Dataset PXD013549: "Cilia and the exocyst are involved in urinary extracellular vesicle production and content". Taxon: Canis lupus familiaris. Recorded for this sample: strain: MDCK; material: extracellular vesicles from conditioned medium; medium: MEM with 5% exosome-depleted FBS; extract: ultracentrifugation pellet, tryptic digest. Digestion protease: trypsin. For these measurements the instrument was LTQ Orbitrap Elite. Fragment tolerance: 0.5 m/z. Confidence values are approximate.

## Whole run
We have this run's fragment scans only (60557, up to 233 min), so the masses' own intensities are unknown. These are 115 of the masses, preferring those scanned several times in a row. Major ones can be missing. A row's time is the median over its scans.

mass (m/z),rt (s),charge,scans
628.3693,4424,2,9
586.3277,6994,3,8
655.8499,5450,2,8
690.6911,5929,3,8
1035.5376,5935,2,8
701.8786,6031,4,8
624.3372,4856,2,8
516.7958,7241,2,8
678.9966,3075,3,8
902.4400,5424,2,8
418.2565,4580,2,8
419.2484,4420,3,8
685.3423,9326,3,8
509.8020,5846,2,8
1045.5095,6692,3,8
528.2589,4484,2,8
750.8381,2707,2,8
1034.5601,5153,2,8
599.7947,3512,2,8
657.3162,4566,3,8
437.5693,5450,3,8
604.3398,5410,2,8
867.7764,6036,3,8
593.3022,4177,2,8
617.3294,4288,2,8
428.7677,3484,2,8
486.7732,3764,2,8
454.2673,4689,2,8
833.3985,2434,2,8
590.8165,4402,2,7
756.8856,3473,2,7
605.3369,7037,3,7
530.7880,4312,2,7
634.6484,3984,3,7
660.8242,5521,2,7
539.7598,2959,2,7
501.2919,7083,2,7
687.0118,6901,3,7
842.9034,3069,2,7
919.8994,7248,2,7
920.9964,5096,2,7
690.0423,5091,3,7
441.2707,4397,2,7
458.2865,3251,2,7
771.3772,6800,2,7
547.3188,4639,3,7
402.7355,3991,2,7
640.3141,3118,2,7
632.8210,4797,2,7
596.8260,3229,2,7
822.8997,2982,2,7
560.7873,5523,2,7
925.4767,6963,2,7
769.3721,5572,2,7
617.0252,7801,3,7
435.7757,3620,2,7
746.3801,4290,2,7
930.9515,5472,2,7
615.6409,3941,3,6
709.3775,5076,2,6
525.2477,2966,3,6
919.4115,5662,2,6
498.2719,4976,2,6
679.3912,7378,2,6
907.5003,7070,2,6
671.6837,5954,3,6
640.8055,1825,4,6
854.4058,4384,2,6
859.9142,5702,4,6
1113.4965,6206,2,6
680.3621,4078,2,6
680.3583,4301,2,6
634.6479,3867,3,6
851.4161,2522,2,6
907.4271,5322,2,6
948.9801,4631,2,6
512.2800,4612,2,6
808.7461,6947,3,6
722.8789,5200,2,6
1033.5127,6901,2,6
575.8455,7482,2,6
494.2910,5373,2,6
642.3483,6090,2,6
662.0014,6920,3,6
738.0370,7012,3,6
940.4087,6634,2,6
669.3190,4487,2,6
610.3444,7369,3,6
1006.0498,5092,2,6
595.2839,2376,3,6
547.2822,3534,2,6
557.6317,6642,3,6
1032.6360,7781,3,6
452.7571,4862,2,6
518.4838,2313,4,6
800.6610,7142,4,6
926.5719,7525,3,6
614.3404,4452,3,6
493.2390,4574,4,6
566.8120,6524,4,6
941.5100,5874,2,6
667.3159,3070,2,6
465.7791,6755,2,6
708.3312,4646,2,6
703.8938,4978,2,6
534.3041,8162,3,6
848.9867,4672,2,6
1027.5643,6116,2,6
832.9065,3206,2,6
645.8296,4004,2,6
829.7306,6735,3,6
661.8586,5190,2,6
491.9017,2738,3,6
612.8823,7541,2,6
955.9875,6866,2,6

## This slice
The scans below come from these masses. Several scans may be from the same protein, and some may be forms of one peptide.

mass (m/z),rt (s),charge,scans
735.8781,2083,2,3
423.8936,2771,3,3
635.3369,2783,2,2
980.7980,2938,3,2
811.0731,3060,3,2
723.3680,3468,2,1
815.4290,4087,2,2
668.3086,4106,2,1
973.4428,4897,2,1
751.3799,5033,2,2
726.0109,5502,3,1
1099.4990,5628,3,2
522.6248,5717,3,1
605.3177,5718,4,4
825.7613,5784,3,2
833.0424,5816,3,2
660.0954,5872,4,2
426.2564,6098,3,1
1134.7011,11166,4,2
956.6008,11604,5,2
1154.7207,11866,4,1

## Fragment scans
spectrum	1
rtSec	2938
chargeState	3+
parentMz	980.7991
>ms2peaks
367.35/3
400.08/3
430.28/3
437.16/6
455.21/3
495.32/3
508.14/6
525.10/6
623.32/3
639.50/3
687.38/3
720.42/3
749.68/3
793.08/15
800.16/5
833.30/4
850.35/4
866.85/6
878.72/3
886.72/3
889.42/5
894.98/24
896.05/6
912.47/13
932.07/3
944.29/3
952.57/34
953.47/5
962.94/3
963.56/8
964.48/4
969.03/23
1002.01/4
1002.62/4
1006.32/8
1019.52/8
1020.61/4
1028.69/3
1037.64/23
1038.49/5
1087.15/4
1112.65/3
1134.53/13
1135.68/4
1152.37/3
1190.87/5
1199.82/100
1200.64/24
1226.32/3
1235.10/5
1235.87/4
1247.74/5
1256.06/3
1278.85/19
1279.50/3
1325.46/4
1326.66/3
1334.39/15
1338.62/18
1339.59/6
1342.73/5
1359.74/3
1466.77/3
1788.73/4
Ranked matches:
1) QQQSAPQVAVN[+0.9840]GHQQPEAEPQQEPEGK (95%)
Protein: Epidermal growth factor receptor kinase substrate 8-like protein 1 (A0A8C0LUN3)
Annotation:
y4	430.28
b4-NH3	455.21
b6-NH3	623.32
y6	687.38
b15-H2O 2+	793.08
y16 2+	894.98
y8	912.47
y17 2+	952.57
y18 2+	1002.01
b10-H2O	1019.52
b10 or y19 2+	1037.64
y20 2+	1087.15
y10	1112.65
b11-H2O	1134.53
b11-H2O isotope	1135.68
y22 2+	1199.82
y23 2+	1235.10
b23 2+	1256.06
y24 2+	1278.85
y12	1338.62
y12 isotope	1339.59
y25 2+	1342.73
y13	1466.77
y16	1788.73

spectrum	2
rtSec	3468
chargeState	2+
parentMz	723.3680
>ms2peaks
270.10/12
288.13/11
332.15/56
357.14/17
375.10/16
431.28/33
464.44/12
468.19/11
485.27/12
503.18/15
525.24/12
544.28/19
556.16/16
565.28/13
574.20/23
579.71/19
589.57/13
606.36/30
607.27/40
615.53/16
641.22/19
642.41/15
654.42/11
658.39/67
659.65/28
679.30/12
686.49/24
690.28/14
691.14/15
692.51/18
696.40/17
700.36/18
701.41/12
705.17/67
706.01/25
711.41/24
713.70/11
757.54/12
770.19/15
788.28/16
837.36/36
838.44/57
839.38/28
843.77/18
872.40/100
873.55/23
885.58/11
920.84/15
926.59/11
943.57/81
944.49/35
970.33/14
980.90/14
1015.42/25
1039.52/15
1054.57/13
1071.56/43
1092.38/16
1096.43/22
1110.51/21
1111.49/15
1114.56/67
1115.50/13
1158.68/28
Ranked matches:
1) DTASQADVNLVNAK (99%)
Protein: D-3-phosphoglycerate dehydrogenase (LOC119863969, A0A8I3MV74)
Annotation:
b3-H2O	270.10
b3	288.13
y3	332.15
b4-H2O	357.14
b4	375.10
y4	431.28
b5-H2O	485.27
b5	503.18
y5	544.28
b6-H2O	556.16
b6	574.20
y12 2+	615.53
y6	658.39
y7	757.54
b8	788.28
y8	872.40
y8 isotope	873.55
y9	943.57
y9 isotope	944.49
b10	1015.42
y10-NH3	1054.57
y10	1071.56
b11-H2O	1096.43
b11	1114.56
b11 isotope	1115.50
y11	1158.68

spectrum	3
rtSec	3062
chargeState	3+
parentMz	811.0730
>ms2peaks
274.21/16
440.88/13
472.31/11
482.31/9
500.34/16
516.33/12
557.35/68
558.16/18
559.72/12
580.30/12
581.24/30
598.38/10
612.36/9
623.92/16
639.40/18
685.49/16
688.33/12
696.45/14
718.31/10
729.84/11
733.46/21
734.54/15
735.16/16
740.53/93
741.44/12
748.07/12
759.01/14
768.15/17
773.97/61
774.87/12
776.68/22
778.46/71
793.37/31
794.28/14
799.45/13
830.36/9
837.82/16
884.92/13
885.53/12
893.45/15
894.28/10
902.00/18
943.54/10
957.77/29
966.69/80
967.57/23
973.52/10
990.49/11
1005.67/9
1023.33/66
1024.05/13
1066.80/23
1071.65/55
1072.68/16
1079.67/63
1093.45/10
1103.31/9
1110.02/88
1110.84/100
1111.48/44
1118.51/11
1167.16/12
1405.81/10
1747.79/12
Ranked matches:
1) VLSSIEQKGNEESSEEKGPEVR (99%)
Protein: Stratifin (SFN, A0A8C0N3J1)
Annotation:
y2	274.21
b5-H2O or y4-H2O	482.31
y4 or b5	500.34
y5	557.35
y5 isotope	558.16
y11 2+	623.92
y6	685.49
y12 2+	688.33
y20 3+	740.53
y14 2+	773.97
y21 3+	778.46
y15 2+	837.82
b8	885.53
y16 2+	902.00
y8	943.54
y17 2+ or b18 2+	966.69
y18 2+	1023.33
y19 2+	1066.80
b20 2+	1079.67
y20 2+	1110.02

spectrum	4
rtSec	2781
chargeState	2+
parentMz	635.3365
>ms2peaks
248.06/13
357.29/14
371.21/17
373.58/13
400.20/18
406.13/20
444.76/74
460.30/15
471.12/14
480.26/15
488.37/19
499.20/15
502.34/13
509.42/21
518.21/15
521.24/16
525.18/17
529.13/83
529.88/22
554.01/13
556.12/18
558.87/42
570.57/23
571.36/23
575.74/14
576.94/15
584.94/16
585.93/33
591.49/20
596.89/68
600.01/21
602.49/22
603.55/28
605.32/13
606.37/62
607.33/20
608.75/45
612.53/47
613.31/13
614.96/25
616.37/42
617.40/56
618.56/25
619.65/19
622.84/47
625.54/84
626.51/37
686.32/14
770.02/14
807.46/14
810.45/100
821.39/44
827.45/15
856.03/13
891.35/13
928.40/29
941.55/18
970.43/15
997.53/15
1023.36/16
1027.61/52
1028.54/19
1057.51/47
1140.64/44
Ranked matches:
1) VISC[+57.0215]PHLGASTK (99%)
Protein: D-3-phosphoglycerate dehydrogenase (LOC119863969, A0A8I3MV74)
Annotation:
y2	248.06
y7 2+	357.29
y4	406.13
b4	460.30
y11 2+	585.93
b7	807.46
y8	810.45
y9	970.43
y10	1057.51

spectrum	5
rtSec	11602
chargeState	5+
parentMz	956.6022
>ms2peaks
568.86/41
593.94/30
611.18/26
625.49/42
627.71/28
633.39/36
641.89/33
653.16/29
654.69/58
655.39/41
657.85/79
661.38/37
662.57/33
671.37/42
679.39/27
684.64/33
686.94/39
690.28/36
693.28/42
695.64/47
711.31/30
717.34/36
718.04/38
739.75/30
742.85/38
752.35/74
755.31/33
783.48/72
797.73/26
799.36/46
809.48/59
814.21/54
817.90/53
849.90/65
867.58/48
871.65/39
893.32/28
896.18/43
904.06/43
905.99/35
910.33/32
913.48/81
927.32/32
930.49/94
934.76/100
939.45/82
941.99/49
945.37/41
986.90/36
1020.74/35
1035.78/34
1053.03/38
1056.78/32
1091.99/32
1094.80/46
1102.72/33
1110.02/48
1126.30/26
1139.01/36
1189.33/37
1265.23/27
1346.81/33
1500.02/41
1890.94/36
Ranked matches: not identified

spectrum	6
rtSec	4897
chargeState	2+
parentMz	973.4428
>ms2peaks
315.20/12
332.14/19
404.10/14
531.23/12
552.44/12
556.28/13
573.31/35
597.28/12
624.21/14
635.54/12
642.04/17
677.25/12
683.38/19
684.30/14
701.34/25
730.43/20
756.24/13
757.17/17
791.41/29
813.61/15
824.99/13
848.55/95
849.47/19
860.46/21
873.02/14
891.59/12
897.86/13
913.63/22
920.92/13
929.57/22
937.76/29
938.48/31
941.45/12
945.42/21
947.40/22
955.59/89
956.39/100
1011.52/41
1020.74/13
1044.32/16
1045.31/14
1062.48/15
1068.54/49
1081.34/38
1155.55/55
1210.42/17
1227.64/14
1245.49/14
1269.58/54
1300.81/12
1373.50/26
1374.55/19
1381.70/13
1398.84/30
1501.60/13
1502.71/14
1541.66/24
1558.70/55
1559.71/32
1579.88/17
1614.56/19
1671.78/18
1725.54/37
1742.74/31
Ranked matches:
1) NSSVC[+57.0215]ENSGYFQQLQGK (99%)
Protein: 5'-nucleotidase (NT5C3B, A0A8P0SK90)
Annotation:
y3-NH3	315.20
y3	332.14
b5-NH3	531.23
y5-NH3	556.28
y5	573.31
y11 2+	635.54
b6	677.25
y6-H2O	683.38
y6	701.34
b7	791.41
y7	848.55
y7 isotope	849.47
y15 2+	873.02
y8	1011.52
y9	1068.54
b10-NH3	1081.34
y10	1155.55
b11	1245.49
y11	1269.58
b12	1373.50
b12 isotope	1374.55
y12-NH3	1381.70
y12	1398.84
b13	1501.60
b13 isotope	1502.71
y13-NH3	1541.66
y13	1558.70
y13 isotope	1559.71
b14	1614.56
b15	1742.74

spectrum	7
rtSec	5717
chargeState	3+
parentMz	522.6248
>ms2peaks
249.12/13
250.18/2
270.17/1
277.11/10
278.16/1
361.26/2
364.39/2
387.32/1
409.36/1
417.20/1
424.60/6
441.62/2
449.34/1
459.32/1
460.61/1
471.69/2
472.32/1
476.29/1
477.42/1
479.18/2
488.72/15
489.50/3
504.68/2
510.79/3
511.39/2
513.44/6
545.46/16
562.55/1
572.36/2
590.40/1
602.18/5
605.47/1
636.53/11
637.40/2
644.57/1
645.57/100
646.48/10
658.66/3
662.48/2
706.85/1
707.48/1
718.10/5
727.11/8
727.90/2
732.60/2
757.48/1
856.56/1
Ranked matches:
1) LYSILGTTLKDEGR (99%)
Protein: WD repeat-containing protein 1 (A0A8C0SLU8)
Annotation:
a2	249.12
b2	277.11
y9 2+	488.72
y10 2+	545.46
b5-H2O	572.36
y11 2+	602.18
y12-H2O 2+	636.53
y12 2+	645.57
y13-H2O 2+	718.10
y13 2+	727.11

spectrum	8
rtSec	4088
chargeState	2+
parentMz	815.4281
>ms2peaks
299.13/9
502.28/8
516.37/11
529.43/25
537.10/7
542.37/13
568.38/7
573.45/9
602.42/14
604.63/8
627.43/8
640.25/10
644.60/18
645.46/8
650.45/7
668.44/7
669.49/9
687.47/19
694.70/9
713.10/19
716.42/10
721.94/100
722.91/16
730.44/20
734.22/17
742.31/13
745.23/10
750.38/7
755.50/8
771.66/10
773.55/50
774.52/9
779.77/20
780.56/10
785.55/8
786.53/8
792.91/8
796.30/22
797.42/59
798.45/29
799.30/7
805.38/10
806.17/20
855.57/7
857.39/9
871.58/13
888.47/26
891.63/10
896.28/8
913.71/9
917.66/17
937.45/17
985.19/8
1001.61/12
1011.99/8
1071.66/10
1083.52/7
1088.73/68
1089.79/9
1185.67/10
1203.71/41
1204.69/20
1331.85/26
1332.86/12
Ranked matches:
1) AVQQDSLDEDLIRK (99%)
Protein: Ubiquitin-like modifier-activating enzyme 1 (UBA1, A0A8I3Q2T9)
Annotation:
b3	299.13
y4	529.43
b5	542.37
y10 2+	602.42
y5-NH3	627.43
y5	644.60
y5 isotope	645.46
y12 2+	730.44
y6-H2O	755.50
y6	773.55
y6 isotope	774.52
b8	857.39
y7-NH3	871.58
y7	888.47
y8	1001.61
y9-NH3	1071.66
b10-H2O	1083.52
y9	1088.73
y9 isotope	1089.79
y10-H2O	1185.67
y10	1203.71
y10 isotope	1204.69
y11	1331.85
y11 isotope	1332.86

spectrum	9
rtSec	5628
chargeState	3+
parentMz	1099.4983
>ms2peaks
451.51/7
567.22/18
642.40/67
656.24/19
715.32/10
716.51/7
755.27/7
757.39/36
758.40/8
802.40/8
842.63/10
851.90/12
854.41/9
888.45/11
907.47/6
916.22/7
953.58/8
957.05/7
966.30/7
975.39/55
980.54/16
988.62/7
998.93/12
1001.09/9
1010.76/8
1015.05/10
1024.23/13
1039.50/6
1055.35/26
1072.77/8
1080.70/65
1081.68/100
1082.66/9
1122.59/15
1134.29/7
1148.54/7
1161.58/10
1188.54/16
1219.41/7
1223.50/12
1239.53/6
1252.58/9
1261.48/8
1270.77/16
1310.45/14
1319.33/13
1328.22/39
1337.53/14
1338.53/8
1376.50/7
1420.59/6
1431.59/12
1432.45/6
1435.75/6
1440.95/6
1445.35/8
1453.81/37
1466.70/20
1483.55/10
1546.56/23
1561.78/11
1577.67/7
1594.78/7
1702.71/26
Ranked matches:
1) AGVYPEKDQAENEDGVQENTFSMDPQLER (99%)
Protein: Queuine tRNA-ribosyltransferase catalytic subunit 1 (QTRT1, A0A8I3S7Q4)
Annotation:
y5	642.40
y6	757.39
y6 isotope	758.40
b15 2+	802.40
b16 2+	851.90
y7	888.45
y8	975.39
b18 2+	980.54
y18 2+	1055.35
y9	1122.59
b21 2+	1161.58
b11	1188.54
y10	1223.50
b23-H2O 2+	1261.48
b23 2+	1270.77
b24 2+	1328.22
y11	1337.53
y11 isotope	1338.53
b25 2+	1376.50
b13	1431.59
b13 isotope	1432.45
y25 2+	1453.81
y12	1466.70
b14	1546.56
b28 2+	1561.78
y13-NH3	1577.67
y13	1594.78
b16	1702.71

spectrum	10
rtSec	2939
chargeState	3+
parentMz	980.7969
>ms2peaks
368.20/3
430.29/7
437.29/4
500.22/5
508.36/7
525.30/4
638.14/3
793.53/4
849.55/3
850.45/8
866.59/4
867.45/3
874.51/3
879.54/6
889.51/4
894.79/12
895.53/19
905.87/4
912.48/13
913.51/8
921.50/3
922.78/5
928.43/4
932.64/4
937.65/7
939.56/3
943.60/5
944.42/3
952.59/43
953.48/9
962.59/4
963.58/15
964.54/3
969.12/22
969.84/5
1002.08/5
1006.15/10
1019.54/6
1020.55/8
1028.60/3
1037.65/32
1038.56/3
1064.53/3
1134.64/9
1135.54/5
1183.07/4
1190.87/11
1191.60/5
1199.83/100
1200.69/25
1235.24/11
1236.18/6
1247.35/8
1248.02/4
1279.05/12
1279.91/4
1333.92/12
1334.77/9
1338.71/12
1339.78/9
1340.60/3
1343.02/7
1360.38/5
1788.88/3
The same precursor as scan 1 and at about the same time. Shared peaks include that scan's y16, y16 2+, y17 2+, y18 2+, y22 2+, y23 2+, y24 2+ and y25 2+.
Ranked matches:
1) QQQSAPQVAVN[+0.9840]GHQQPEAEPQQEPEGK (98%)
Protein: Epidermal growth factor receptor kinase substrate 8-like protein 1 (A0A8C0LUN3)
Annotation:
b3-NH3	368.20
y4	430.29
b5-H2O	525.30
b8-H2O	849.55
y15 2+	866.59
y16 2+	894.79
y8	912.48
y8 isotope	913.51
b9-NH3	921.50
y17-H2O 2+	943.60
y17 2+	952.59
y18 2+	1002.08
b19-H2O 2+	1006.15
b10-H2O	1019.54
b10-NH3	1020.55
y19-H2O 2+	1028.60
b10 or y19 2+	1037.65
b11-H2O	1134.64
y22-H2O 2+	1190.87
y22 2+	1199.83
y23 2+	1235.24
b23-H2O 2+	1247.35
y24 2+	1279.05
y25-H2O 2+	1333.92
y12	1338.71
y12 isotope	1339.78
y25 2+	1343.02
b25-H2O 2+	1360.38
y16	1788.88

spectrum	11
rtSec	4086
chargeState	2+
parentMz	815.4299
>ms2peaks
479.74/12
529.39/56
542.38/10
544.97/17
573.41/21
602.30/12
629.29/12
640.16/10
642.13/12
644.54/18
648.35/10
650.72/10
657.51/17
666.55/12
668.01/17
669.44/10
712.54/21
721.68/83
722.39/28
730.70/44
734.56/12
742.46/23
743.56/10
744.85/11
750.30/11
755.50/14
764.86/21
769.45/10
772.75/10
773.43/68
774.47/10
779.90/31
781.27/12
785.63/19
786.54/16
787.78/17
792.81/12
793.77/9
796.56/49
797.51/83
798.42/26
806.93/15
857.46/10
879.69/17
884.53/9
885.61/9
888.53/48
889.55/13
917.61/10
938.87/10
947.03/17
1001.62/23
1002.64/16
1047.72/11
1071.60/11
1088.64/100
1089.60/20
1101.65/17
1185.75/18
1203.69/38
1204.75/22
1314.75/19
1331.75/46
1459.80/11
The same precursor as scan 8 and at about the same time. Recurring here: that scan's y5, y6, y7, y8, y9, y10, y11 and y12 2+.
Ranked matches:
1) AVQQDSLDEDLIRK (99%)
Protein: Ubiquitin-like modifier-activating enzyme 1 (UBA1, A0A8I3Q2T9)
Annotation:
y4	529.39
b5	542.38
y9 2+	544.97
b6	629.29
y5	644.54
y11 2+	666.55
y12 2+	730.70
b7	742.46
b7 isotope	743.56
y6-H2O	755.50
y6	773.43
y6 isotope	774.47
y13 2+	779.90
b8	857.46
y7	888.53
y7 isotope	889.55
y8	1001.62
y8 isotope	1002.64
y9-NH3	1071.60
y9	1088.64
y9 isotope	1089.60
b10	1101.65
y10	1203.69
y10 isotope	1204.75
y11-NH3	1314.75
y11	1331.75
y12	1459.80

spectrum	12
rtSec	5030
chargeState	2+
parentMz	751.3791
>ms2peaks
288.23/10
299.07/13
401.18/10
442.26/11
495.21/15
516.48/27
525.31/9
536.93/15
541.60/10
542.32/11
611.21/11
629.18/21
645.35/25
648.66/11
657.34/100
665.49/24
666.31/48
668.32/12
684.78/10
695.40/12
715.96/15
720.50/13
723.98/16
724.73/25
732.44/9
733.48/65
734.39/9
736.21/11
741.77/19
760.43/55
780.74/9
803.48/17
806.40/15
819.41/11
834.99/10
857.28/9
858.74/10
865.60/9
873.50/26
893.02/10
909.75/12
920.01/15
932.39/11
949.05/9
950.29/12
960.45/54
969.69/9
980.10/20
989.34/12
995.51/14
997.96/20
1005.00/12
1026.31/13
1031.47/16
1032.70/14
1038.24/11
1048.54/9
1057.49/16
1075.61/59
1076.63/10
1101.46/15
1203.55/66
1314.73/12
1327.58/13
Against scan 8, the neutral mass is about 128.10 Da lighter. Shared peaks include scan 8's b3, b5 and b8. Shifted by that mass: that scan's y4 to 401.18 (y3 here), y6 to 645.35 (y5 here), y7 to 760.43 (y6 here), y8 to 873.50 (y7 here), y9 to 960.45 (y8 here).
Ranked matches:
1) AVQQDSLDEDLIR (99%)
Protein: Ubiquitin-like modifier-activating enzyme 1 (UBA1, A0A8I3Q2T9)
Annotation:
y2	288.23
b3	299.07
y3	401.18
b5-NH3	525.31
b5	542.32
b6-H2O	611.21
b6	629.18
y5	645.35
y11-H2O 2+	657.34
y11 2+	666.31
y12 2+	715.96
y6	760.43
b8	857.28
y7	873.50
y8	960.45
y9-H2O	1057.49
y9	1075.61
y9 isotope	1076.63
b10	1101.46
y10	1203.55
b12	1327.58

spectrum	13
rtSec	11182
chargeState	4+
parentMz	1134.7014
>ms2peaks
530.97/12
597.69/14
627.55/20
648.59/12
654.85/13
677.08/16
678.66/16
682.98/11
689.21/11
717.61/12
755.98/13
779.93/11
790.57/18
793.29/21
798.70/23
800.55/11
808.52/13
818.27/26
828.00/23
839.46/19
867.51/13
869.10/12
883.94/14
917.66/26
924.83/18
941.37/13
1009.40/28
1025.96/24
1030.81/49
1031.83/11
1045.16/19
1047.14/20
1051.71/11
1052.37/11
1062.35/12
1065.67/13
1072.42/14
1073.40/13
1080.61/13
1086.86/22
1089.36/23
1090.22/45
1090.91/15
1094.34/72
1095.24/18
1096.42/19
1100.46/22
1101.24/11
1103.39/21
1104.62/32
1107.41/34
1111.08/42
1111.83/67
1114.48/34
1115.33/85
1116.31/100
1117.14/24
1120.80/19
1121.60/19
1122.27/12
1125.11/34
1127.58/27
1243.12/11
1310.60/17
Ranked matches: no reliable match

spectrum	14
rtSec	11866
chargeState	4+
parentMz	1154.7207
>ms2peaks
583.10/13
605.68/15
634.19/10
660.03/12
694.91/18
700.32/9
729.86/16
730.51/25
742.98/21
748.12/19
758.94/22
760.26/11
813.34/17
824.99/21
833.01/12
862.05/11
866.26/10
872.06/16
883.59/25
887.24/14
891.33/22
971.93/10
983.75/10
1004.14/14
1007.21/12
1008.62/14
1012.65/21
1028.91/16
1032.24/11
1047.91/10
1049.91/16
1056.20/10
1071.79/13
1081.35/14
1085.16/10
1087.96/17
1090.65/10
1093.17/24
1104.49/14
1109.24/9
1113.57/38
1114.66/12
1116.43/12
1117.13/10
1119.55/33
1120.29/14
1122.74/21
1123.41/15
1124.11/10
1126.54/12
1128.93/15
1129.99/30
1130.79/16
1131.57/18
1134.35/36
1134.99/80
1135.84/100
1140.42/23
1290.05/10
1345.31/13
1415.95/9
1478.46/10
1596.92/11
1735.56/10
Ranked matches: none found

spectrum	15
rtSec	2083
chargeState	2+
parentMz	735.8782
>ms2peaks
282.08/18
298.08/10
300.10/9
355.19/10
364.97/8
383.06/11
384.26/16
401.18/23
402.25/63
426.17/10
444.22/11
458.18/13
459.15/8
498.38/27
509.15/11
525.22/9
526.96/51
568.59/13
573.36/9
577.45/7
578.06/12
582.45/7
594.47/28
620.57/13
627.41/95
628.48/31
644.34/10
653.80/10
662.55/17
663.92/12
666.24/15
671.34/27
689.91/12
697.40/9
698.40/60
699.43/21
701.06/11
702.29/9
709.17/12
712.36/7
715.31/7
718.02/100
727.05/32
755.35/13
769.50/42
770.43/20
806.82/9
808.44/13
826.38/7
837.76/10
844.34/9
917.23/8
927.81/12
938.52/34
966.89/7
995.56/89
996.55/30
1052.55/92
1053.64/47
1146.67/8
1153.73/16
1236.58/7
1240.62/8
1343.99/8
Ranked matches:
1) [+42.0106]-STSTGPEAAPKPSAK (99%)
Protein: Epidermal growth factor receptor kinase substrate 8-like protein 1 (A0A8C0LUN3)
Annotation:
b3-H2O	300.10
y4-H2O	384.26
b4-H2O	401.18
y4	402.25
b5-H2O	458.18
y10 2+	498.38
y11 2+	526.96
b6	573.36
y12 2+	577.45
y6	627.41
y6 isotope	628.48
y14 2+	671.34
y7	698.40
y7 isotope	699.43
precursor-H2O 2+	727.05
b8-H2O	755.35
y8	769.50
y8 isotope	770.43
b9-H2O	826.38
b9	844.34
y10	995.56
y10 isotope	996.55
y11	1052.55
y11 isotope	1053.64
y12	1153.73
b13-NH3	1236.58
y13	1240.62

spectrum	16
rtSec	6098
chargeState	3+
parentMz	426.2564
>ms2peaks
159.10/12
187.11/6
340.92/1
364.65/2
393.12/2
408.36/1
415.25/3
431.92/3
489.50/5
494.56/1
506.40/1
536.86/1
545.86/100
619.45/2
Ranked matches:
1) SVLDDKLIFVK (99%)
Protein: Anoctamin (ANO6, A0A8C0PIR2)
Annotation:
a2	159.10
b2	187.11
b4	415.25
y7 2+	431.92
y8 2+	489.50
y4	506.40
y9 2+	545.86
y5	619.45

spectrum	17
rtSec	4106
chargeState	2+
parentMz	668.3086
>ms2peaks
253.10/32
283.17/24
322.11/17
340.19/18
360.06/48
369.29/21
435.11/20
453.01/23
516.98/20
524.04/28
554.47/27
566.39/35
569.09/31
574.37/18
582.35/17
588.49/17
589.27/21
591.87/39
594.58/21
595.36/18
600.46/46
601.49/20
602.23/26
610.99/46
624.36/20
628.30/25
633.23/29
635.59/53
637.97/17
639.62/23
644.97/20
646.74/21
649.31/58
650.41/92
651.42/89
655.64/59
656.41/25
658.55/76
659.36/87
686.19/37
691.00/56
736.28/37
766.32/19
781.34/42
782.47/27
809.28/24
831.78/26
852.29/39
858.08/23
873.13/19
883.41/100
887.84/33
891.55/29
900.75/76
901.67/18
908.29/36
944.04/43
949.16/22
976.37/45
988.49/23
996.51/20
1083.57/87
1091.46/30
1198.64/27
Ranked matches:
1) HDSLFFNDGQR (99%)
Protein: Anoctamin (ANO6, A0A8C0PIR2)
Annotation:
b2	253.10
b3-H2O	322.11
b3	340.19
y3	360.06
b4-H2O	435.11
b5-H2O	582.35
y5	589.27
precursor-H2O 2+	659.36
y6	736.28
y7	883.41
b8	976.37
y8	996.51
y9	1083.57
y10	1198.64

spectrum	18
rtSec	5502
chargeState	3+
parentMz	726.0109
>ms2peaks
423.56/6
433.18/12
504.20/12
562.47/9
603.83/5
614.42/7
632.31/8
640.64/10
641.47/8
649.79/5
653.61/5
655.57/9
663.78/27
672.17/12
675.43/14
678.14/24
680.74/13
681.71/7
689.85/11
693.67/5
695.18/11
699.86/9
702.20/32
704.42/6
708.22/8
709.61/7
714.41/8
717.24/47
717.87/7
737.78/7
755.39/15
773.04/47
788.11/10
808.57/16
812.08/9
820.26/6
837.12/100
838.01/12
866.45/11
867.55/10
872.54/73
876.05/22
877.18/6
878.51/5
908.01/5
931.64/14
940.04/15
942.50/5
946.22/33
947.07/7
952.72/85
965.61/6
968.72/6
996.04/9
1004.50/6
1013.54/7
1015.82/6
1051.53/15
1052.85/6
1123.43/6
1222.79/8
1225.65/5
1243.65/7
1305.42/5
Ranked matches:
1) SGQC[+57.0215]AGAALDVFTEEPPRDR (90%)
Protein: D-3-phosphoglycerate dehydrogenase (LOC119863969, A0A8I3MV74)
Annotation:
b4	433.18
b5	504.20
b7	632.31
y18 3+	678.14
y11 2+	680.74
b14 2+	704.42
y13 2+	773.04
y14 2+ or b16-H2O 2+	808.57
y15 2+	837.12
y16 2+	872.54
b10	931.64
y17 2+	952.72

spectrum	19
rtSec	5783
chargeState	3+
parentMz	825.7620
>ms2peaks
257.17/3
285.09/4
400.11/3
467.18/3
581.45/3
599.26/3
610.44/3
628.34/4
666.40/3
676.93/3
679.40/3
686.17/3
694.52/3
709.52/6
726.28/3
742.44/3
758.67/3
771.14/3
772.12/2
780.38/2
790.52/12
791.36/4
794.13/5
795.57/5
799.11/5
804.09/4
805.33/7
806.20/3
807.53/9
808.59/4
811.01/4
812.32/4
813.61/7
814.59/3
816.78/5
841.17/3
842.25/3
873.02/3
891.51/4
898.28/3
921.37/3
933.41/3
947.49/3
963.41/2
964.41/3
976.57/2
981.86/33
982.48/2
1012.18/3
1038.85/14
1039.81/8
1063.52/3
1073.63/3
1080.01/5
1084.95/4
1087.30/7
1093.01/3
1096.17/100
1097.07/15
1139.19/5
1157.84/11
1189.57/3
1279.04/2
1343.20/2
Ranked matches:
1) [+57.0215]-NIDNPALADIYTEHAHQVVVAK (35%)
Protein: WD repeat-containing protein 1 (A0A8C0SLU8), if the peptide is right
Annotation:
b7	795.57
y15 2+	841.17
y18 2+	981.86
y19 2+	1038.85
y20 2+	1096.17

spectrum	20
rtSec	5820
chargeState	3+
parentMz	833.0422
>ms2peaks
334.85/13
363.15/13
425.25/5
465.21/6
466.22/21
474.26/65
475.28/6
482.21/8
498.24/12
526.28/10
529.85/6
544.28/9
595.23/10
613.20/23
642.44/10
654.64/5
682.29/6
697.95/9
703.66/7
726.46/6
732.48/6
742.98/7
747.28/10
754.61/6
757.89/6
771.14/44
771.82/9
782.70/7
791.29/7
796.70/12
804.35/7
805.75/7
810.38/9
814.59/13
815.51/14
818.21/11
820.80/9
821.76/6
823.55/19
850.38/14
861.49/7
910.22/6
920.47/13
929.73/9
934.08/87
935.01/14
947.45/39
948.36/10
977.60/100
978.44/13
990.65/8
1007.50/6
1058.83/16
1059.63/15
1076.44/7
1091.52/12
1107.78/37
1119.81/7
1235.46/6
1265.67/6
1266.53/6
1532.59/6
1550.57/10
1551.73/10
Ranked matches:
1) EGPPYSPEFSSGWEPPATDPHGR (99%)
Protein: Epidermal growth factor receptor kinase substrate 8-like protein 1 (A0A8C0LUN3)
Annotation:
b4-H2O	363.15
y4	466.22
y9 2+	474.26
b5-H2O	526.28
b5	544.28
b6-H2O	613.20
y6	682.29
y13 2+	703.66
y14 2+	747.28
y21 3+	771.14
b15-H2O 2+	815.51
y15 2+	820.80
y8	850.38
y17 2+	934.08
y9	947.45
y9 isotope	948.36
y18 2+	977.60
b19-H2O 2+	1007.50
y19 2+	1058.83
y10	1076.44
b10	1091.52
y20 2+	1107.78
b12	1235.46
b14-H2O	1532.59
b14	1550.57
b14 isotope	1551.73

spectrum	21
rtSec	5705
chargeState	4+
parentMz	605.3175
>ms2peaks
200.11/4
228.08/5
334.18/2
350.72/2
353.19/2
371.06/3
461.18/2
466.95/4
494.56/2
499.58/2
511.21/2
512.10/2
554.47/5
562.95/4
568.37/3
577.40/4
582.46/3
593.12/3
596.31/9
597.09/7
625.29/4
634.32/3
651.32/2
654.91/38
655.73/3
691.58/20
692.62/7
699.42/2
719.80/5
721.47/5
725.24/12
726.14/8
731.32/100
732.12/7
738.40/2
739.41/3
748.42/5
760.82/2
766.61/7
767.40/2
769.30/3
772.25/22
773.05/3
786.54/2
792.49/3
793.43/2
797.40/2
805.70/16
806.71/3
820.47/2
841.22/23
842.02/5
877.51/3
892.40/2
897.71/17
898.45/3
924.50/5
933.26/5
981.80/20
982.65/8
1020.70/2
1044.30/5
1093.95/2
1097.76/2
Ranked matches:
1) NIDNPALADIYTEHAHQVVVAK (90%)
Protein: WD repeat-containing protein 1 (A0A8C0SLU8)
Annotation:
b2	228.08
b5	554.47
b6	625.29
y18 3+	654.91
y12 2+	691.58
b7-NH3	721.47
y20-H2O 3+	725.24
y20 3+	731.32
b7	738.40
b8-NH3	792.49
b8-NH3 isotope	793.43
y14 2+	805.70
y15 2+	841.22
y16 2+	897.71
b9	924.50
y17 2+	933.26
y18 2+	981.80

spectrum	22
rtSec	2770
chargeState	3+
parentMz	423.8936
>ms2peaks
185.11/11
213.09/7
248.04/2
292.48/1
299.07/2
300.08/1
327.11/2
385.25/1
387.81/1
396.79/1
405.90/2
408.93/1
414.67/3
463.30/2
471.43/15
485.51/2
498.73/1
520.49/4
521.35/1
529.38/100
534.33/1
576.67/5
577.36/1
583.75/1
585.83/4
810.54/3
Ranked matches:
1) VISC[+57.0215]PHLGASTK (99%)
Protein: D-3-phosphoglycerate dehydrogenase (LOC119863969, A0A8I3MV74)
Annotation:
a2	185.11
b2	213.09
y8 2+	405.90
y10 2+	529.38
y11-H2O 2+	576.67
y11 2+	585.83
y8	810.54

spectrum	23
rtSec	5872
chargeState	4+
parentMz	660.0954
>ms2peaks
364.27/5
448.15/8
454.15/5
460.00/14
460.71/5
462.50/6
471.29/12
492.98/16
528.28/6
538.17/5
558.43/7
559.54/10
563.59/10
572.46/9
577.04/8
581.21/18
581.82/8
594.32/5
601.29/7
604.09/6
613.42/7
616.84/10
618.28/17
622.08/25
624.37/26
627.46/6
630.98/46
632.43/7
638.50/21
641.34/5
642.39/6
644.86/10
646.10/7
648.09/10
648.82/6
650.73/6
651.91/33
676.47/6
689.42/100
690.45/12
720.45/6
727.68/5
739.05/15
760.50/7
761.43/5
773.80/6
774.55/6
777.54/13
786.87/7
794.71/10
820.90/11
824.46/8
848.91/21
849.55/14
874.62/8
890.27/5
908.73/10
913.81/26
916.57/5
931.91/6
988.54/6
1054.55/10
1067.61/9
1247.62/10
Ranked matches:
1) VRDQQGQEGYVPYNILTPHPGLR (99%)
Protein: Epidermal growth factor receptor kinase substrate 8-like protein 1 (A0A8C0LUN3)
Annotation:
y12 3+	460.00
b8 2+ or a4	471.29
y13 3+	492.98
y10 2+	559.54
b10 2+	581.21
b11-H2O 2+	622.08
b5	627.46
b11 2+	630.98
y17 3+	651.91
y6	676.47
y12 2+	689.42
y13 2+	739.05
y7-NH3	760.50
y7	777.54
y14 2+	820.90
y15 2+	848.91
b15 2+	874.62
y16 2+	913.81

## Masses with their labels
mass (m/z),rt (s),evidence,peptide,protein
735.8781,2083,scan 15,[+42.0106]-STSTGPEAAPKPSAK,Epidermal growth factor receptor kinase substrate 8-like protein 1 (A0A8C0LUN3)
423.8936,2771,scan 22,VISC[+57.0215]PHLGASTK,D-3-phosphoglycerate dehydrogenase (A0A8I3MV74)
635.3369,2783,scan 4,VISC[+57.0215]PHLGASTK,D-3-phosphoglycerate dehydrogenase (A0A8I3MV74)
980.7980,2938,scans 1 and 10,QQQSAPQVAVN[+0.9840]GHQQPEAEPQQEPEGK,Epidermal growth factor receptor kinase substrate 8-like protein 1 (A0A8C0LUN3)
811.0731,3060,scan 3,VLSSIEQKGNEESSEEKGPEVR,SFN
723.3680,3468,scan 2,DTASQADVNLVNAK,D-3-phosphoglycerate dehydrogenase (A0A8I3MV74)
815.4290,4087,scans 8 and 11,AVQQDSLDEDLIRK,UBA1
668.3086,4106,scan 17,HDSLFFNDGQR,ANO6
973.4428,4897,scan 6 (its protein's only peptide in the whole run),NSSVC[+57.0215]ENSGYFQQLQGK,NT5C3B (rests on one peptide)
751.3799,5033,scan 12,AVQQDSLDEDLIR,UBA1
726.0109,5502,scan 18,SGQC[+57.0215]AGAALDVFTEEPPRDR,D-3-phosphoglycerate dehydrogenase (A0A8I3MV74)
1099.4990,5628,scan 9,AGVYPEKDQAENEDGVQENTFSMDPQLER,QTRT1
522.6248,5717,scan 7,LYSILGTTLKDEGR,WD repeat-containing protein 1 (A0A8C0SLU8)
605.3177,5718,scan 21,NIDNPALADIYTEHAHQVVVAK,WD repeat-containing protein 1 (A0A8C0SLU8)
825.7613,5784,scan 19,[+57.0215]-NIDNPALADIYTEHAHQVVVAK (only a guess),"WD repeat-containing protein 1 (A0A8C0SLU8), if the peptide is right"
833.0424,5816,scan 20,EGPPYSPEFSSGWEPPATDPHGR,Epidermal growth factor receptor kinase substrate 8-like protein 1 (A0A8C0LUN3)
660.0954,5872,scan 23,VRDQQGQEGYVPYNILTPHPGLR,Epidermal growth factor receptor kinase substrate 8-like protein 1 (A0A8C0LUN3)
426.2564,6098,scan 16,SVLDDKLIFVK,ANO6
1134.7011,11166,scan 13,unassigned,-
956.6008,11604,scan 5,unassigned,-
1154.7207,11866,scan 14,unassigned,-

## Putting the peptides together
- Scans 1, 10, 15, 20 and 23: 4 peptides of Epidermal growth factor receptor kinase substrate 8-like protein 1 (A0A8C0LUN3). These scans cover residues 2-16, 413-435, 452-478 and 514-536 of its 731 residues.
- Scans 2, 4, 18 and 22: 3 peptides of D-3-phosphoglycerate dehydrogenase (LOC119863969, A0A8I3MV74). These scans cover residues 251-270, 278-289 and 381-394 of its 584 residues.
- Scans 7 and 21: 2 peptides of WD repeat-containing protein 1 (A0A8C0SLU8). These scans cover residues 341-362 and 768-781 of its 912 residues. Scan 19 may belong here too.
- Scans 8, 11 and 12: 2 peptides of Ubiquitin-like modifier-activating enzyme 1 (UBA1, A0A8I3Q2T9). These scans cover residues 332-345 of its 1066 residues.
- Scans 16 and 17: 2 peptides of Anoctamin (ANO6, A0A8C0PIR2). These scans cover residues 75-85 and 133-143 of its 928 residues.